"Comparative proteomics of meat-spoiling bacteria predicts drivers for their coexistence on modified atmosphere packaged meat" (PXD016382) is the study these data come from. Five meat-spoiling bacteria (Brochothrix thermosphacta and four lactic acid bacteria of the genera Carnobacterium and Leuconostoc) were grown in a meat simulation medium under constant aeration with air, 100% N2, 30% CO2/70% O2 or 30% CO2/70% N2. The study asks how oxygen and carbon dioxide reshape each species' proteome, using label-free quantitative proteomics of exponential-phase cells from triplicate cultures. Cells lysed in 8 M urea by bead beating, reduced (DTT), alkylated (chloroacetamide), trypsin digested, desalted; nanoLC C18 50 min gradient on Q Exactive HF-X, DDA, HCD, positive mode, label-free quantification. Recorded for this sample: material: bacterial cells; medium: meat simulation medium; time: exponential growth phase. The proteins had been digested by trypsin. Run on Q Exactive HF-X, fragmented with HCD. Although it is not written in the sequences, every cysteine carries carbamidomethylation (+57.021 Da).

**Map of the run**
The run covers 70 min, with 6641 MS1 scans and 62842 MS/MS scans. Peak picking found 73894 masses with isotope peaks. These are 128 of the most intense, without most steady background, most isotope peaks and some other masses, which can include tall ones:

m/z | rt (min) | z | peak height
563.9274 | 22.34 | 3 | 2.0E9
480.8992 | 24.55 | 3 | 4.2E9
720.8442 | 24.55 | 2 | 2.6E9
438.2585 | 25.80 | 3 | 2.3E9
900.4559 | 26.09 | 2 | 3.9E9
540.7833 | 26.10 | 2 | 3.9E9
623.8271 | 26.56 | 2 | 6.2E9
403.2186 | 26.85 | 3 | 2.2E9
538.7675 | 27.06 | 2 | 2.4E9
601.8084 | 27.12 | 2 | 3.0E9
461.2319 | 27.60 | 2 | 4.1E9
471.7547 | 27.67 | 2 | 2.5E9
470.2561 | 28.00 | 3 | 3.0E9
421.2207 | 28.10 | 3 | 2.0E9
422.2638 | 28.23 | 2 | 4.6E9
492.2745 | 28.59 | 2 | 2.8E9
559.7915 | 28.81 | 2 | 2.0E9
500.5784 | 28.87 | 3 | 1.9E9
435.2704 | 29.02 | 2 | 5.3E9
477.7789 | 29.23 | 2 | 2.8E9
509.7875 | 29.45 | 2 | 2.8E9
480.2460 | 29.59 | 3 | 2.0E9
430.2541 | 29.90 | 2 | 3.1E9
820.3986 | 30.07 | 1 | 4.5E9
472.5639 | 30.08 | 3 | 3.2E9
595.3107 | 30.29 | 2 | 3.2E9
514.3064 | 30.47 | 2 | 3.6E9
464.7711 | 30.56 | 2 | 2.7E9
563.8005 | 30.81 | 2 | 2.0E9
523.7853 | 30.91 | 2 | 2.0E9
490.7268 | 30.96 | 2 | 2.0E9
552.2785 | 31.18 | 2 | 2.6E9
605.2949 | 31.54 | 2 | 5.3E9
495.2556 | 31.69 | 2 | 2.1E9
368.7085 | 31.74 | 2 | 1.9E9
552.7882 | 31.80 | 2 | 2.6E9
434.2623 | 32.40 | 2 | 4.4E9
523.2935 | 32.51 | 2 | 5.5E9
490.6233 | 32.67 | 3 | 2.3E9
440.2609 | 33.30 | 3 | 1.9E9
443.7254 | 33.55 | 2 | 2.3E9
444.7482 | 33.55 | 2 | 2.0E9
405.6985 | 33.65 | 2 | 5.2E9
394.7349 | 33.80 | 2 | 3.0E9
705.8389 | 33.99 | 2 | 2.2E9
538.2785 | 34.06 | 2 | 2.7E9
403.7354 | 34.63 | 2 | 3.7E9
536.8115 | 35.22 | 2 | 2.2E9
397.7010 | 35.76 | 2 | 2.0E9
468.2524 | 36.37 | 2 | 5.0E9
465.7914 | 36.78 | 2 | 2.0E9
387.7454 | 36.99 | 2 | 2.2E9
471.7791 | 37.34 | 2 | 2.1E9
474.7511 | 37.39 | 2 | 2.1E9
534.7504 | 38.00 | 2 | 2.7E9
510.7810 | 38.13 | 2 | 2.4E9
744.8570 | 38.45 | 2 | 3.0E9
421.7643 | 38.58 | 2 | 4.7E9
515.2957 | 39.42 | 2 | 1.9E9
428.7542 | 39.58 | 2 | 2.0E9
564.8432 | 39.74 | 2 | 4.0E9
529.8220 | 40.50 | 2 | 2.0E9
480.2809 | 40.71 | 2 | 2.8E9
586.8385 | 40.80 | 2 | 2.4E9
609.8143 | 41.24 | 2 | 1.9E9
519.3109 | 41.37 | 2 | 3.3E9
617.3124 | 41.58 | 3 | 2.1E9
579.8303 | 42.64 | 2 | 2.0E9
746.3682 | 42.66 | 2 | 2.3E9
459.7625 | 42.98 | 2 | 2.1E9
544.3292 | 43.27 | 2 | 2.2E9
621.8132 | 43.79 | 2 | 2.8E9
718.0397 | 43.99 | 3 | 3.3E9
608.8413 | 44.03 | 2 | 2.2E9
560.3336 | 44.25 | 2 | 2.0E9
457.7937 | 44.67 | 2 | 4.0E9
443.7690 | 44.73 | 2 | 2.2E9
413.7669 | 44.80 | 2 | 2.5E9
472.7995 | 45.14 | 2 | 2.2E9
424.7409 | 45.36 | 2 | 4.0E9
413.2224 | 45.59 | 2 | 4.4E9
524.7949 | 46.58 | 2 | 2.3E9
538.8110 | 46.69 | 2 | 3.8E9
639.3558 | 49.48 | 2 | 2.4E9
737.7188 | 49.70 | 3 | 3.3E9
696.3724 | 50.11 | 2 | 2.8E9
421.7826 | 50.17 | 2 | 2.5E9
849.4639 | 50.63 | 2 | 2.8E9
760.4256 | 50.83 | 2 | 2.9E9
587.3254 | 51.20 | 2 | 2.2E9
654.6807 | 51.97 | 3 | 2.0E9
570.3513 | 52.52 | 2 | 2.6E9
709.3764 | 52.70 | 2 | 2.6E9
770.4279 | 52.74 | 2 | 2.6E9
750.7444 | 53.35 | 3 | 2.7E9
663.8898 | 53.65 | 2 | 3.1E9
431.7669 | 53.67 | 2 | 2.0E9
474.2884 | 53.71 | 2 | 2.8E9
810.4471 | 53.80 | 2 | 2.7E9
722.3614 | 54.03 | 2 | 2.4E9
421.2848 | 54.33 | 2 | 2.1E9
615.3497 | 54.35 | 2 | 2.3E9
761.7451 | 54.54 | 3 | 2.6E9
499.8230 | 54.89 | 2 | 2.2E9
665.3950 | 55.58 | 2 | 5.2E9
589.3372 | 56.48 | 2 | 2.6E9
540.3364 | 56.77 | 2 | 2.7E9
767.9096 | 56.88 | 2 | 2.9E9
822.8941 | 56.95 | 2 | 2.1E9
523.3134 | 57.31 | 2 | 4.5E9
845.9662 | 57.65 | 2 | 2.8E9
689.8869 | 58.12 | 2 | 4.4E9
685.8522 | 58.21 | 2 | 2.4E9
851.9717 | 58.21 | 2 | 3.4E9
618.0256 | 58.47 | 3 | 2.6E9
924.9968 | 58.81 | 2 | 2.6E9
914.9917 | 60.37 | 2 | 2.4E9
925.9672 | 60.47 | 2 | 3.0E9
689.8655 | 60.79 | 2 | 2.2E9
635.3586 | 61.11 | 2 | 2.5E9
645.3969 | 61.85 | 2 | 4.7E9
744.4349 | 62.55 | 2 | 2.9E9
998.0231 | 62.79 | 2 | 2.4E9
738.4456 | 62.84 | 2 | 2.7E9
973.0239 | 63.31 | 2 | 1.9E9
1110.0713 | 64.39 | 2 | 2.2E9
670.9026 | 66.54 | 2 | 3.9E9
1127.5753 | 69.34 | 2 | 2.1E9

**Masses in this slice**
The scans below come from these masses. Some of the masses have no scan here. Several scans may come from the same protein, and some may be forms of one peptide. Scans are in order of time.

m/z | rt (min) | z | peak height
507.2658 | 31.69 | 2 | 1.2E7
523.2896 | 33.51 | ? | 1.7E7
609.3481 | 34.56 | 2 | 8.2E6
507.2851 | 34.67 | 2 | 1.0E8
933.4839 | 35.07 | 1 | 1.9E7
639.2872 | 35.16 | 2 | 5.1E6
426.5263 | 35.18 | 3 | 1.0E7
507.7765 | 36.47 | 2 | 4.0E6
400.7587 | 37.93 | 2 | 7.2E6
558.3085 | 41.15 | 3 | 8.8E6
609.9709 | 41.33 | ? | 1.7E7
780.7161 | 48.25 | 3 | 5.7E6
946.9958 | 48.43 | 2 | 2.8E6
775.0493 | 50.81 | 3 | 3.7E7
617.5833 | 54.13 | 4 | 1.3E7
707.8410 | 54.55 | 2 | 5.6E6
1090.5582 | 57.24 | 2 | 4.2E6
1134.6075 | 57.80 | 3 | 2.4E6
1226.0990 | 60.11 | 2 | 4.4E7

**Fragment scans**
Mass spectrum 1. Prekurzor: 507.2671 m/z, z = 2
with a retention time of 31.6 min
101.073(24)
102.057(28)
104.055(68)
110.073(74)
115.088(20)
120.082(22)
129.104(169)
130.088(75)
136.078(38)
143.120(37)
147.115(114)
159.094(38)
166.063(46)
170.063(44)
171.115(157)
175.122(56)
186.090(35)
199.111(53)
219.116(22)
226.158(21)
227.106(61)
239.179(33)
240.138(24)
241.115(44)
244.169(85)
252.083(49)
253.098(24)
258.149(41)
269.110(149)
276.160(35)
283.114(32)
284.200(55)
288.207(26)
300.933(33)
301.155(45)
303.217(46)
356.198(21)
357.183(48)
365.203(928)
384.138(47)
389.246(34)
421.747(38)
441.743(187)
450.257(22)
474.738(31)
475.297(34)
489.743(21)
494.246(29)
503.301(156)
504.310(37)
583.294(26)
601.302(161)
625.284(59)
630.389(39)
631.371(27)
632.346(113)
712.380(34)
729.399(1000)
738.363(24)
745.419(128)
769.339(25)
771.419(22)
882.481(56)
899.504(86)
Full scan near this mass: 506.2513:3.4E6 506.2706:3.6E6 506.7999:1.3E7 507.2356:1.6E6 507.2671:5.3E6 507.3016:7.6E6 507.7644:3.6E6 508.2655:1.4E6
Labelled peaks:
immonium Q 101.073
immonium E 102.057
immonium M 104.055
immonium H 110.073
y1-H2O 129.104
y1-NH3 130.088
y1 147.115
a2 241.115
y2-H2O 258.149
b2 269.110
y2 276.160
internal DLQ 357.183
b3 384.138
y3 389.246
y7++ 441.743
internal HDLQ 494.246
b5 625.284
y5 630.389
b6 738.363
y6 745.419
y7 882.481
Sequence: MHDLQIEK
How sure: 99%
Other contenders: nothing close
From: Cation diffusion facilitator family transporter (RAK27_07845, A0AAW9K4F6)

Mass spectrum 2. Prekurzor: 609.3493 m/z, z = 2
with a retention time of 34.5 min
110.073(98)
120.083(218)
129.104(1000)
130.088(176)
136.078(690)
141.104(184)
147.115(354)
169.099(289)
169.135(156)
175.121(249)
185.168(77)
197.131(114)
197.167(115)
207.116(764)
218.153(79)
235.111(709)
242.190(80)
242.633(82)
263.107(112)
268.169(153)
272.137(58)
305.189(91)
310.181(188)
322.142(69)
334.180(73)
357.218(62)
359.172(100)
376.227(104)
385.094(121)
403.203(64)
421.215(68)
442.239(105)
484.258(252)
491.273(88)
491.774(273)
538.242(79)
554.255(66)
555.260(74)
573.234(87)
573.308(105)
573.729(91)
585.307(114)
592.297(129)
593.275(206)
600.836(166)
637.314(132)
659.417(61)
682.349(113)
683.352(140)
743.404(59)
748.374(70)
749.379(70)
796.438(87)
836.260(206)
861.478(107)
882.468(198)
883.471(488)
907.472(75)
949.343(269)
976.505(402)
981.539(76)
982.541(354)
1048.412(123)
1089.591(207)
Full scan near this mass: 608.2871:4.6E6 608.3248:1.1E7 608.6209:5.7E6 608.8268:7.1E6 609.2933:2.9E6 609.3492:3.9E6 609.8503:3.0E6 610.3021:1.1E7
Labelled peaks:
y1-H2O 129.104
y1-NH3 130.088
y1 147.115
y2 218.153
b2 242.190
y3 305.189
b3 357.218
y4 376.227
b10-H2O++ 491.774
parent-NH3++ 600.836
y7 659.417
b7 743.404
y9 861.478
y10 976.505
b10-H2O 982.541
y11 1089.591
Sequence: KIDSDALVASAK
How sure: 90%
Other contenders: nothing close
From: Cation diffusion facilitator family transporter (RAK27_07845, A0AAW9K4F6)
Probably mixed in: AYVSIKDEYK (2+, m/z 608.33): b2 235.111, y2 310.181, b3 334.180, b4 421.215, y4 554.255, y5 682.349, y7 882.468, y8 981.539

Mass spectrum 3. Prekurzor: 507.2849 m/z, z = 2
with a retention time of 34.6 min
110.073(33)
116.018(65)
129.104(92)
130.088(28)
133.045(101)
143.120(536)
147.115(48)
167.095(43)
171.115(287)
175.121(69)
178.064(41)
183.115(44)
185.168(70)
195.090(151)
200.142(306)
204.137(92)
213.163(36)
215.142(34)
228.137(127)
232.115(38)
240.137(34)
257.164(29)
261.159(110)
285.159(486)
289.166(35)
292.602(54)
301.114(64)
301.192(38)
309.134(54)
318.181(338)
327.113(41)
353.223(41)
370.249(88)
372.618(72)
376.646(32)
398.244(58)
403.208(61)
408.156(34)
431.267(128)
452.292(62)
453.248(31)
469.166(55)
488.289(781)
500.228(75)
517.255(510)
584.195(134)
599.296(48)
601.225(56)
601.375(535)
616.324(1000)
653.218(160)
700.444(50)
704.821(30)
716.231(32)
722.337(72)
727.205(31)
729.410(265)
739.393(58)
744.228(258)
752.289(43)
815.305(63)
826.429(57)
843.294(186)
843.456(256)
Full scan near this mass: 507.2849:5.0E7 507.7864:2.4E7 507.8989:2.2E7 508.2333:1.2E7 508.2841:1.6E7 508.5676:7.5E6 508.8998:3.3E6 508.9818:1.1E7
Labelled peaks:
a2 143.120
b2 171.115
y1 175.121
internal IV-CO 185.168
internal LN-CO 200.142
internal IV 213.163
internal LN 228.137
a3 257.164
b3 285.159
y2 289.166
a4 370.249
b4 398.244
y3 403.208
y4-NH3 500.228
y4 517.255
y5-NH3 599.296
y5 616.324
y6 729.410
y7-NH3 826.429
y7 843.456
Sequence: GLNIVNNNR
How sure: 99%
Other contenders: nothing close
From: HIT family protein (RAK27_15615, A0AAW9KD90)

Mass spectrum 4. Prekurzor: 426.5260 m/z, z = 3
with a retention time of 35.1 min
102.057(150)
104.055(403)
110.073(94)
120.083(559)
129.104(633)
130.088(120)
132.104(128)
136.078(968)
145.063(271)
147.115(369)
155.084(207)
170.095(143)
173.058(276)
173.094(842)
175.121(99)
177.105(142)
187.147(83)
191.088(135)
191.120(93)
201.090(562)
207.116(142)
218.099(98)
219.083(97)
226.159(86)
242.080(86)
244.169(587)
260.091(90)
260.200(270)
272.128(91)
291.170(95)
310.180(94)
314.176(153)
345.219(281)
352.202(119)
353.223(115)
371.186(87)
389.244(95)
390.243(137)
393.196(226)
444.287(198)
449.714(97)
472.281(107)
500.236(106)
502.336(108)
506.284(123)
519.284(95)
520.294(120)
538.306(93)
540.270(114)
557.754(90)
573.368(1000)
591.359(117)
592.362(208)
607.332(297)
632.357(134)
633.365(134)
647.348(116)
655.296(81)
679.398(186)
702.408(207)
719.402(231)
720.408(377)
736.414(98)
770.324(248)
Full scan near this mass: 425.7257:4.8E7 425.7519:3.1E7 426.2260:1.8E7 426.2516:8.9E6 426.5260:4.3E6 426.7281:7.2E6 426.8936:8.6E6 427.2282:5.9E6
Labelled peaks:
immonium M 104.055
immonium F 120.083
immonium Y 136.078
y1 175.121
y3 393.196
y7++ 449.714
y8++ 500.236
y4 540.270
y9++ 557.754
y5 655.296
y6 770.324
Sequence: YDTKDDFSMR
How sure: 99%
Other contenders: nothing close
From: HIT family protein (RAK27_15615, A0AAW9KD90)

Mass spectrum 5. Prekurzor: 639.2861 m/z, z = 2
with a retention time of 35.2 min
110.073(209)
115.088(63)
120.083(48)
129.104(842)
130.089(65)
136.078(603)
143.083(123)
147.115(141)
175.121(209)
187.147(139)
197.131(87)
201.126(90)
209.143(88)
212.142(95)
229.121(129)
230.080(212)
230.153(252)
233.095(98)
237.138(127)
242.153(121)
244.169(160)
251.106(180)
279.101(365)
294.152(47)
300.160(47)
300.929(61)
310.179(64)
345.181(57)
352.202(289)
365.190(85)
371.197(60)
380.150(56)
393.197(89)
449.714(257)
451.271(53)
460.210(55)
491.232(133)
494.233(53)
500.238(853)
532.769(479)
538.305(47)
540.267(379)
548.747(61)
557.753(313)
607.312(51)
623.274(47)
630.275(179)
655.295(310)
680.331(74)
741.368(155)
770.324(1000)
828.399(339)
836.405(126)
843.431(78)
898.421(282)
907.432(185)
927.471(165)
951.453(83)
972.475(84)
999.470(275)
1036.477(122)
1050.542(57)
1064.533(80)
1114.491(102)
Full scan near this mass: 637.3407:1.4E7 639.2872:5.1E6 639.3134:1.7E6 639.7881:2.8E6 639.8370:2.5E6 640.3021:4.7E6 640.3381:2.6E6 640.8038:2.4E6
Same neutral mass as scan 4, at another charge and at about the same time. Recurring here: scan 4's y1, y3, y4, y5, y6, y7++, y8++ and y9++.
Labelled peaks:
immonium F 120.083
immonium Y 136.078
y1 175.121
internal TK-H2O 212.142
internal TK 230.153
a2 251.106
b2 279.101
internal DTK 345.181
b3 380.150
y3 393.197
y7++ 449.714
internal DTKD 460.210
y8-H2O++ 491.232
y8++ 500.238
y4 540.267
y9-H2O++ 548.747
y9++ 557.753
b5 623.274
parent-H2O++ 630.275
y5 655.295
y6 770.324
y7 898.421
y8 999.470
y9 1114.491
Sequence: YDTKDDFSMR
How sure: 99%
Other contenders: nothing close
From: HIT family protein (RAK27_15615, A0AAW9KD90)
Probably mixed in: TIHVSPGNYYK (2+, m/z 639.84): y1 147.115, y2 310.179, b3 352.202, b4 451.271, b5 538.305, y6 741.368, y7 828.399, y8 927.471, y9 1064.533

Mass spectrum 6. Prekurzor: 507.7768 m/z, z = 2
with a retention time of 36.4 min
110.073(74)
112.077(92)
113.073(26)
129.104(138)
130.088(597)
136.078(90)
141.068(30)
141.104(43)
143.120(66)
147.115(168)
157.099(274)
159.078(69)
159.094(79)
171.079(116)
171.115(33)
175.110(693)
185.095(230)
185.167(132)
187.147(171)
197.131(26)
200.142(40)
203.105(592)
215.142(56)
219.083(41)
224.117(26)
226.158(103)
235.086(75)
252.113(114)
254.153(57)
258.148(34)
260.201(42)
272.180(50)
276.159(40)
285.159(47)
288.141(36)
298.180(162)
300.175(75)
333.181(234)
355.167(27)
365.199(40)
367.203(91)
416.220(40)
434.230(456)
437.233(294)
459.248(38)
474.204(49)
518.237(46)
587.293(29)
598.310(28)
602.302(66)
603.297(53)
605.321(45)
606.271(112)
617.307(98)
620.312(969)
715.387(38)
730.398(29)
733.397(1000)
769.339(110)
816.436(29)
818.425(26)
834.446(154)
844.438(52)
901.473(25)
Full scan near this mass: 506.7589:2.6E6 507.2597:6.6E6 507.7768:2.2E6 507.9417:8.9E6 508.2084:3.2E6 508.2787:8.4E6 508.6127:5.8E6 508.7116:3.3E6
Labelled peaks:
a2 143.120
b2 171.115
b3 285.159
y4 518.237
y5 617.307
y6 730.398
y7 844.438
Sequence: GLNIVN(+0.98)NNR
How sure: 20%
Other contenders: GLNIVNNN(+0.98)R (confidence 15%); GLNIVNN(+0.98)NR (confidence 5%); something else (confidence 60%)
From: HIT family protein (RAK27_15615, A0AAW9KD90), if the peptide is right

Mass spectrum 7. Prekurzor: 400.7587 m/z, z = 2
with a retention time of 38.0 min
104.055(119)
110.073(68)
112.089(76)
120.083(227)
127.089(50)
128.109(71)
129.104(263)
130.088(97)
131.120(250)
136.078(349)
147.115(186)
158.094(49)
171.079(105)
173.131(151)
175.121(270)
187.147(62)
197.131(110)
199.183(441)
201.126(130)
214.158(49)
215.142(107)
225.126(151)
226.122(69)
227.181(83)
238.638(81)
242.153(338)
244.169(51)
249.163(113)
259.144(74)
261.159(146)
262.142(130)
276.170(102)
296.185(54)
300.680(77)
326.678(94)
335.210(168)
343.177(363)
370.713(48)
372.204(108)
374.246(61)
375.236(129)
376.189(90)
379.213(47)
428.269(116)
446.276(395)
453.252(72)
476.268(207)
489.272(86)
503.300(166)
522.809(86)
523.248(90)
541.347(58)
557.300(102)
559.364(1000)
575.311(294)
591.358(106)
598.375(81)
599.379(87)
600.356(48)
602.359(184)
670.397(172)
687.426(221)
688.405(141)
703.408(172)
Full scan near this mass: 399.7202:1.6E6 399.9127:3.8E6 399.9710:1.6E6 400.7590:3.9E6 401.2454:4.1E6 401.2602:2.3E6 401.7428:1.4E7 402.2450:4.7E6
Labelled peaks:
immonium R-NH3 112.089
y1-NH3 158.094
y1 175.121
a2 214.158
b2-NH3 225.126
b2 242.153
y2-NH3 259.144
y2 276.170
y6-H2O++ 335.210
y3 375.236
y4-H2O 428.269
y4 446.276
y5-H2O 541.347
y5 559.364
y6-NH3 670.397
y6 687.426
Sequence: IQLAVTR
How sure: 99%
Other contenders: nothing close
From: Cation diffusion facilitator family transporter (RAK27_07845, A0AAW9K4F6)

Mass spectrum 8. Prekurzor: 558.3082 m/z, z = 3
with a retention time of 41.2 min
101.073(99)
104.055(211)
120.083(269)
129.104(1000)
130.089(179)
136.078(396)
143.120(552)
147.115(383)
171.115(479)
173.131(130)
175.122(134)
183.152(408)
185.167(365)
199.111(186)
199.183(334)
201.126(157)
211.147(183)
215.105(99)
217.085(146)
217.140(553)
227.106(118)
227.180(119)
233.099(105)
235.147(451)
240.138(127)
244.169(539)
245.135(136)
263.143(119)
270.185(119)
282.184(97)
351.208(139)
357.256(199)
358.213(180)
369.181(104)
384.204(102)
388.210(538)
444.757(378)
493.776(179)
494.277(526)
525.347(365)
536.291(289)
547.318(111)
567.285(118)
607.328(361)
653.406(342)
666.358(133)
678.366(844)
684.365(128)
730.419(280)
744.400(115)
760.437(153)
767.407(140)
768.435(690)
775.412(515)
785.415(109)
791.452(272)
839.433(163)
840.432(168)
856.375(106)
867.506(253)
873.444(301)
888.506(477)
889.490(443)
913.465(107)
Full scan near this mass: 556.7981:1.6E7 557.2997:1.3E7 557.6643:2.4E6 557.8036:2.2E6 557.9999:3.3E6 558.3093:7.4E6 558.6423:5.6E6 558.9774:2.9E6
Labelled peaks:
immonium Q 101.073
immonium F 120.083
y1-H2O 129.104
y1-NH3 130.089
y1 147.115
y4++ 240.138
internal PLA 282.184
y3 351.208
b3-H2O 369.181
b7-H2O++ 384.204
y9++ 444.757
y5 536.291
b5-H2O 567.285
y6 607.328
b6-H2O 666.358
y7 678.366
b6 684.365
b7-H2O 767.407
b7 785.415
y8 791.452
y9 888.506
Sequence: EKEPTVTPLAAGQGFK
How sure: 99%
Other contenders: nothing close
From: ABC transporter substrate-binding protein (RAK27_07270, A0AAW9K511)

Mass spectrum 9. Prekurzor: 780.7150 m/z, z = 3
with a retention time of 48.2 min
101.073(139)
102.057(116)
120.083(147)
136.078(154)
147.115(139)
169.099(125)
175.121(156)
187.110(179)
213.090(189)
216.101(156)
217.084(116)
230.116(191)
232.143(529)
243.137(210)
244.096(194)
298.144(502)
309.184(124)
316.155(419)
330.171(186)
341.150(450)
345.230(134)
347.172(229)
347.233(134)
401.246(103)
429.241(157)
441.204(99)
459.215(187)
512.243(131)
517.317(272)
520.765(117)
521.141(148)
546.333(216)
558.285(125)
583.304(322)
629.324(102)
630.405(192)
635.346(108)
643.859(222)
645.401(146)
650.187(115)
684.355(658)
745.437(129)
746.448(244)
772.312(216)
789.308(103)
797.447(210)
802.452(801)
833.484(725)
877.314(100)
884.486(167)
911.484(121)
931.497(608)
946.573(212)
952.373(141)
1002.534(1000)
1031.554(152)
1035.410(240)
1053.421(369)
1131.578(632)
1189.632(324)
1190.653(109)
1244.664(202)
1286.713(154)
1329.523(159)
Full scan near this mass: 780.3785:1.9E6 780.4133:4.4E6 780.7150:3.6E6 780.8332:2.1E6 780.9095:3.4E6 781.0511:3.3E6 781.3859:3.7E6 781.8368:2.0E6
Labelled peaks:
immonium Q 101.073
immonium F 120.083
immonium Y 136.078
y1 147.115
internal PDQ 341.150
y3 347.233
internal LSTV 401.246
y5 546.333
y12-NH3++ 635.346
y12++ 643.859
y6 645.401
y7 746.448
b7 789.308
y8 833.484
y9 946.573
b8 952.373
b9-H2O 1035.410
b9 1053.421
y12 1286.713
Sequence: FGNHM(+15.99)ADYTPDQLSTVAQSIK isolated at M+1
How sure: 99%
Other contenders: nothing close
From: HIT family protein (RAK27_15615, A0AAW9KD90)

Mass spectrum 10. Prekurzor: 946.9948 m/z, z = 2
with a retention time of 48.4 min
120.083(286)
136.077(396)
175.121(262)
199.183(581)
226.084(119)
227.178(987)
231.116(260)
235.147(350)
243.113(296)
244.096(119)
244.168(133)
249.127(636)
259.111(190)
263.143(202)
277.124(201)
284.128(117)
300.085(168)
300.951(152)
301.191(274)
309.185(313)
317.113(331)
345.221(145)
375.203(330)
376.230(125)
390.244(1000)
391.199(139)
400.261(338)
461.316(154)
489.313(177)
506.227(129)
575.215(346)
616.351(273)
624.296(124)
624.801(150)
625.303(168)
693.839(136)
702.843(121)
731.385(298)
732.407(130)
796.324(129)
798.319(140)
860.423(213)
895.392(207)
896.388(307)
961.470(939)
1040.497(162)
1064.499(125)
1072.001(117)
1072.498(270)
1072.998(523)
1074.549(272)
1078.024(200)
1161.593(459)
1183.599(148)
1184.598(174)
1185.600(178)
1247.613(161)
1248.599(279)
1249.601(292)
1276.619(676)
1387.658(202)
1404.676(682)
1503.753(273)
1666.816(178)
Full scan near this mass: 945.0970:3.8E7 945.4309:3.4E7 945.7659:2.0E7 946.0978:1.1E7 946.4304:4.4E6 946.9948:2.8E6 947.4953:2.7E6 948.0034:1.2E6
Labelled peaks:
immonium Y 136.077
y1 175.121
a2 199.183
b2 227.178
internal YV-CO 235.147
internal QD 244.096
internal YV 263.143
y3 375.203
internal IYV 376.230
b3 390.244
a4 461.316
b4 489.313
y5 616.351
y12-H2O++ 693.839
y12++ 702.843
y6 731.385
b6 732.407
y7 860.423
y8 961.470
y9 1074.549
y10 1161.593
y11 1276.619
y12-NH3 1387.658
y12 1404.676
y13 1503.753
y14 1666.816
Sequence: IIYVQDSITEDQIAER
How sure: 99%
Other contenders: nothing close
From: ABC transporter substrate-binding protein (RAK27_07270, A0AAW9K511)

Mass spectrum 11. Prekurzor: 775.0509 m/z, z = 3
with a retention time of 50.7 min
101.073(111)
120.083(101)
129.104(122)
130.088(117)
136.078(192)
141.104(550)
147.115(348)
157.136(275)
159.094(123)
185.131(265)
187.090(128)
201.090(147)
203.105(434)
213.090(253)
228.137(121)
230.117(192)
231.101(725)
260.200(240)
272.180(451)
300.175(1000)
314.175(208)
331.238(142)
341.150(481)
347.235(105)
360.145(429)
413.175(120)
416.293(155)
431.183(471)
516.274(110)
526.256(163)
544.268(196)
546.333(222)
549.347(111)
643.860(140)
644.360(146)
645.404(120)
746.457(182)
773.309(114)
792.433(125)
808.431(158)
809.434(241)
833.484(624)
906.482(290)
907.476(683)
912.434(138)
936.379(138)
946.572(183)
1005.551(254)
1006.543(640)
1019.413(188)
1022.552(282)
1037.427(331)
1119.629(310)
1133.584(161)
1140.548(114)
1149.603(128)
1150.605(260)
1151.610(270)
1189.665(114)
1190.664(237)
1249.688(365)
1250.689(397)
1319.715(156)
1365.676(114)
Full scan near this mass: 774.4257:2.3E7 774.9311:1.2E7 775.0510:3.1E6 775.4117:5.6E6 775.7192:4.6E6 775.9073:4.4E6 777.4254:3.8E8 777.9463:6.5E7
Labelled peaks:
immonium Q 101.073
immonium F 120.083
y1-H2O 129.104
y1-NH3 130.088
immonium Y 136.078
y1 147.115
b2-H2O 187.090
y2 260.200
internal PDQ 341.150
y3 347.235
y5 546.333
y12++ 643.860
y12++ iso1 644.360
y6 645.404
y7 746.457
b7 773.309
y8 833.484
b8 936.379
y9 946.572
b9-H2O 1019.413
b9 1037.427
y11 1189.665
Sequence: FGNHMADYTPDQLSTVAQSIK
How sure: 99%
Other contenders: nothing close
From: HIT family protein (RAK27_15615, A0AAW9KD90)
Probably mixed in: TEEALVNQDAFALK (2+, m/z 774.91): b2 231.101, y3 331.238, b3 360.145, b4 431.183, b5 544.268, y5 549.347, y7 792.433, y8 906.482, y9 1005.551

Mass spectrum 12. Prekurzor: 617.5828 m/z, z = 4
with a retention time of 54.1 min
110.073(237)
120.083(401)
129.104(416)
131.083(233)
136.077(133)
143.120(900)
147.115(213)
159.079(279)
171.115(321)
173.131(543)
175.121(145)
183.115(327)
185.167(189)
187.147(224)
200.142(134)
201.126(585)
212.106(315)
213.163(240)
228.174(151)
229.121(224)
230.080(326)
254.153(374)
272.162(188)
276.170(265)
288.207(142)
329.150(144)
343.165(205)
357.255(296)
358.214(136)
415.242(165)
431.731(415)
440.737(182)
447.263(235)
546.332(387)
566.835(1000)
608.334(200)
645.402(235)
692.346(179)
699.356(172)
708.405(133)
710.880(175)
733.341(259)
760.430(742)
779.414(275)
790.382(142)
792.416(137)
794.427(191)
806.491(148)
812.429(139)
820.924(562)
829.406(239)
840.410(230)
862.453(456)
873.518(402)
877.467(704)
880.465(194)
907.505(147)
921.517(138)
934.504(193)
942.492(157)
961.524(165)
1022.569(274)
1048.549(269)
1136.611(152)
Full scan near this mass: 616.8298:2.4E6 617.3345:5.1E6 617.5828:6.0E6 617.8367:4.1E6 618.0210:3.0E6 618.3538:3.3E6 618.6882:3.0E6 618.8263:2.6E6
Labelled peaks:
immonium H 110.073
y1-H2O 129.104
y2++ 131.083
immonium Y 136.077
y1 147.115
a2 173.131
b2-H2O 183.115
b2 201.126
b3-H2O 254.153
b3 272.162
internal VDN 329.150
internal DNI 343.165
y3 358.214
internal IIGY 447.263
y6 692.346
y12++ 710.880
y13++ 792.416
y14++ 820.924
y7 829.406
y15++ 877.467
y8 942.492
y18++ 1048.549
Sequence: LSAVDNIIGYHDLLIHNYGPNK isolated at M+1
How sure: 95%
Other contenders: nothing close
From: Cation diffusion facilitator family transporter (RAK27_07845, A0AAW9K4F6)

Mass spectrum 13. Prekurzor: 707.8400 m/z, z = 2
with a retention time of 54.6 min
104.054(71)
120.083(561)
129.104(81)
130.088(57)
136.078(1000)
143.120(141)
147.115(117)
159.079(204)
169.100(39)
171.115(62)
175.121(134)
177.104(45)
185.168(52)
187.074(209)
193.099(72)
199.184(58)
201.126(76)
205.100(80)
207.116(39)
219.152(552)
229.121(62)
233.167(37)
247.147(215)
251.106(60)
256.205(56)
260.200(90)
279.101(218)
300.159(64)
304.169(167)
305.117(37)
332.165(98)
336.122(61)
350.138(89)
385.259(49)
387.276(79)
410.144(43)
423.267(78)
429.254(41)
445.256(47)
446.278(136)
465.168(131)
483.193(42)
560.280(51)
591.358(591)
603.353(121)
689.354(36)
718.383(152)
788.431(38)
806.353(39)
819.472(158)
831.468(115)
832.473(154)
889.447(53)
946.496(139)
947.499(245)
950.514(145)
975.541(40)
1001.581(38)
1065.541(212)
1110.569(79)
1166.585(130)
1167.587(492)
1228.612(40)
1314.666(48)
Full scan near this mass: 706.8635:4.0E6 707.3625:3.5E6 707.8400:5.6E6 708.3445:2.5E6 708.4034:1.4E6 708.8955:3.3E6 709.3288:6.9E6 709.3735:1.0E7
Labelled peaks:
immonium M 104.054
y1-H2O 129.104
y1-NH3 130.088
immonium Y 136.078
y1 147.115
a2 159.079
b2 187.074
y2 260.200
internal PAY 332.165
b3 350.138
internal YDM 410.144
y3 423.267
b4 465.168
y5 591.358
y6-NH3 689.354
y7 819.472
y8 950.514
y9 1065.541
y10 1228.612
Sequence: DAYDMLDPAYIK
How sure: 99%
Other contenders: nothing close
From: ABC transporter substrate-binding protein (RAK27_07270, A0AAW9K511)

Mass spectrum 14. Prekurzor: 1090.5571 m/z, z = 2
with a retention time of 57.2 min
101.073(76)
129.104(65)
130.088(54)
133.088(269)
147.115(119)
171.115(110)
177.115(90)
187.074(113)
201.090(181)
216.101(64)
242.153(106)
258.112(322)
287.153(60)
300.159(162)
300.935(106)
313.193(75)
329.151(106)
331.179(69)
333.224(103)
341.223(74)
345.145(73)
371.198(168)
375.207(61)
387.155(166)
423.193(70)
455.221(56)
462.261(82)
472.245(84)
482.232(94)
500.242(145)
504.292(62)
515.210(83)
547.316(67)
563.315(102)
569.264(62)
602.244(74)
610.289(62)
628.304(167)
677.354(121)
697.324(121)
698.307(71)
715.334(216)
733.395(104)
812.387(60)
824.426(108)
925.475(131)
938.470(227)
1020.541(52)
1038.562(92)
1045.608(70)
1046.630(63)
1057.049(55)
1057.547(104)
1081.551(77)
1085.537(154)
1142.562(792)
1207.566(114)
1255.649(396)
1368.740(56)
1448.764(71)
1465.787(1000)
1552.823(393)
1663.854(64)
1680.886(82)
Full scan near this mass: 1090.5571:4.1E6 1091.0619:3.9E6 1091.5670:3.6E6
Labelled peaks:
immonium Q 101.073
y1-H2O 129.104
y1-NH3 130.088
y1 147.115
b2 171.115
internal GE 187.074
internal EA 201.090
internal QS 216.101
internal EQ 258.112
b3 300.159
internal AEQ 329.151
internal EQS 345.145
b4 371.198
internal GEAE 387.155
y4 462.261
a5 472.245
b5-H2O 482.232
b5 500.242
y5 563.315
b6-H2O 610.289
b6 628.304
y6 677.354
b7-H2O 697.324
b7-NH3 698.307
b7 715.334
y13++ 733.395
b8 812.387
y7 824.426
b9 925.475
y8 938.470
b10-H2O 1020.541
b10 1038.562
parent-H2O++ 1081.551
y9 1085.537
y10 1142.562
y11 1255.649
y12 1368.740
y13-NH3 1448.764
y13 1465.787
y14 1552.823
y15-NH3 1663.854
y15 1680.886
Sequence: IGEAEQSPILGFNFNTESVK
How sure: 99%
Other contenders: nothing close
From: ABC transporter substrate-binding protein (RAK27_07270, A0AAW9K511)

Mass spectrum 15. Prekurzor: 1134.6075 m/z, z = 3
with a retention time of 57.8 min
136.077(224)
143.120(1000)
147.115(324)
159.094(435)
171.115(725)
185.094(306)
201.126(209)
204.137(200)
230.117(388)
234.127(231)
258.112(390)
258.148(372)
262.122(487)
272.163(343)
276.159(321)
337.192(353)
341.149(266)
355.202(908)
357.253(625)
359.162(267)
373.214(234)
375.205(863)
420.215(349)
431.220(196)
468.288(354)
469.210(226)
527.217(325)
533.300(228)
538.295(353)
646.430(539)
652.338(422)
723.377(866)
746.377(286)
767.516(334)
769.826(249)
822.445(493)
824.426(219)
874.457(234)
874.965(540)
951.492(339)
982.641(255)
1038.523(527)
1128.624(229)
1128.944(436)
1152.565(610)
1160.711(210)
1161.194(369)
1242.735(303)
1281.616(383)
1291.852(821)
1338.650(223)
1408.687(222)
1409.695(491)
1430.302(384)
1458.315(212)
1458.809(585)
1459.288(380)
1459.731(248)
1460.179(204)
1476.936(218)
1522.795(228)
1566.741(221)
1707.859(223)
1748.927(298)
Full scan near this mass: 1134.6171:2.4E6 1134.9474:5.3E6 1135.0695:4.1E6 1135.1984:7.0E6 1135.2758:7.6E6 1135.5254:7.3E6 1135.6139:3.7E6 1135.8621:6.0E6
Labelled peaks:
immonium Y 136.077
y1 147.115
a2 230.117
b2 258.112
b3-H2O 341.149
y3 357.253
b3 359.162
b4-H2O 469.210
b5-NH3 527.217
y12++ 646.430
y7 767.516
y9 982.641
parent-NH3+++ 1128.944
y12 1291.852
y28++ 1458.315
y28++ iso1 1458.809
y14 1476.936
Sequence: QETQGPYDYGDTILTTAAGQPLVSKPVTLPIK
How sure: 90%
Other contenders: nothing close
From: ABC transporter substrate-binding protein (RAK27_07270, A0AAW9K511)
Probably mixed in: NFLWGGAIAANQAEGAYLTDGK (2+, m/z 1134.07): y2 204.137, b2 262.122, b3 375.205, y4 420.215, y5 533.300, b7 746.377, y8 824.426, y11 1152.565, y14 1408.687

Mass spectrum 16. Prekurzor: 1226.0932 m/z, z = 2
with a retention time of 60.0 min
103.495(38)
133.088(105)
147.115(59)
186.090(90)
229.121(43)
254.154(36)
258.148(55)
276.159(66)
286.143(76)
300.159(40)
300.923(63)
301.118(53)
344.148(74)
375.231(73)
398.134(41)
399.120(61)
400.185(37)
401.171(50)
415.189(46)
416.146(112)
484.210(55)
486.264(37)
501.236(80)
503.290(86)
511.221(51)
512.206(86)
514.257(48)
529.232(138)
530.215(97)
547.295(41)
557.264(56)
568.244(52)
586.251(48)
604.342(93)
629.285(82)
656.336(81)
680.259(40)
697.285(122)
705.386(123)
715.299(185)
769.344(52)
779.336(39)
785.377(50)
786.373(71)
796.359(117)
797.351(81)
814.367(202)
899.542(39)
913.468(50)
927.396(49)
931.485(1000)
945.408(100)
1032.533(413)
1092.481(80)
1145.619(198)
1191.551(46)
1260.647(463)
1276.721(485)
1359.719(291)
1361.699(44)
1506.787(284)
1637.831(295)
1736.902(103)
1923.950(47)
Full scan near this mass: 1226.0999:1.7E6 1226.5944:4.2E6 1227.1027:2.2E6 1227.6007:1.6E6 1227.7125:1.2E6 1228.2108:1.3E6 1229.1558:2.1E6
Labelled peaks:
y1 147.115
b2 186.090
internal DL 229.121
y2-H2O 258.148
y2 276.159
internal DLG 286.143
internal LGE 300.159
b3 301.118
internal DDL 344.148
y3 375.231
b4-H2O 398.134
b4-NH3 399.120
internal DDLG 401.171
internal DLGE 415.189
b4 416.146
y4-NH3 486.264
a5 501.236
y4 503.290
b5-H2O 511.221
b5-NH3 512.206
b5 529.232
internal PETTQ 557.264
b6-H2O 568.244
b6 586.251
y5 604.342
internal PETTQV 656.336
b7-H2O 697.285
y6 705.386
b7 715.299
a8 786.373
b8-H2O 796.359
b8 814.367
y8-H2O 913.468
b9-H2O 927.396
y8 931.485
b9 945.408
y9 1032.533
b10 1092.481
y10 1145.619
b11 1191.551
y11 1260.647
y12 1359.719
y13 1506.787
y14 1637.831
y15 1736.902
Sequence: GQDDLGEVMFVDLTPETTQVEK
How sure: 90%
Other contenders: nothing close
From: Glycine cleavage system protein H (RAK27_00460, A0AAW9K459)

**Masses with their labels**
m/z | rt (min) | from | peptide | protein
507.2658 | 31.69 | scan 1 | MHDLQIEK | Cation diffusion facilitator family transporter (A0AAW9K4F6)
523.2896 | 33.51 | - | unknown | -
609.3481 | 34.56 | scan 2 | KIDSDALVASAK | Cation diffusion facilitator family transporter (A0AAW9K4F6)
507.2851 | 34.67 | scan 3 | GLNIVNNNR | HIT family protein (A0AAW9KD90)
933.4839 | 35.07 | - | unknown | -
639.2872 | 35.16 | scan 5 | YDTKDDFSMR | HIT family protein (A0AAW9KD90)
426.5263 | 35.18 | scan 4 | YDTKDDFSMR | HIT family protein (A0AAW9KD90)
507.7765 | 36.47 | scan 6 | GLNIVN(+0.98)NNR (only a guess) | HIT family protein (A0AAW9KD90), if the peptide is right
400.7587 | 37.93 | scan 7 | IQLAVTR | Cation diffusion facilitator family transporter (A0AAW9K4F6)
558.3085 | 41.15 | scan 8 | EKEPTVTPLAAGQGFK | ABC transporter substrate-binding protein (A0AAW9K511)
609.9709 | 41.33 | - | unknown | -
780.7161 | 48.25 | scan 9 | FGNHM(+15.99)ADYTPDQLSTVAQSIK isolated at M+1 | HIT family protein (A0AAW9KD90)
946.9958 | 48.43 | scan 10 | IIYVQDSITEDQIAER | ABC transporter substrate-binding protein (A0AAW9K511)
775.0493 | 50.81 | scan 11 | FGNHMADYTPDQLSTVAQSIK | HIT family protein (A0AAW9KD90)
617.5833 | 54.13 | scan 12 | LSAVDNIIGYHDLLIHNYGPNK isolated at M+1 | Cation diffusion facilitator family transporter (A0AAW9K4F6)
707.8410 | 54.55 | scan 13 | DAYDMLDPAYIK | ABC transporter substrate-binding protein (A0AAW9K511)
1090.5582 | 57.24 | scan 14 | IGEAEQSPILGFNFNTESVK | ABC transporter substrate-binding protein (A0AAW9K511)
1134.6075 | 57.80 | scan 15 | QETQGPYDYGDTILTTAAGQPLVSKPVTLPIK | ABC transporter substrate-binding protein (A0AAW9K511)
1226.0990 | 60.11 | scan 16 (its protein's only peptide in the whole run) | GQDDLGEVMFVDLTPETTQVEK | Glycine cleavage system protein H (A0AAW9K459) (rests on one peptide)

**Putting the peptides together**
- Scans 1, 2, 7 and 12: 4 peptides of Cation diffusion facilitator family transporter (RAK27_07845, A0AAW9K4F6). These scans cover residues 157-168, 238-259, 330-337 and 366-372 of its 390 residues.
- Scans 3, 4, 5, 9 and 11: 3 peptides of HIT family protein (RAK27_15615, A0AAW9KD90). These scans cover residues 81-89 and 107-137 of its 142 residues. Scan 6 may belong here too.
- Scans 8, 10, 13, 14 and 15: 5 peptides of ABC transporter substrate-binding protein (RAK27_07270, A0AAW9K511). These scans cover residues 132-143, 198-213, 286-317, 395-410 and 414-433 of its 490 residues.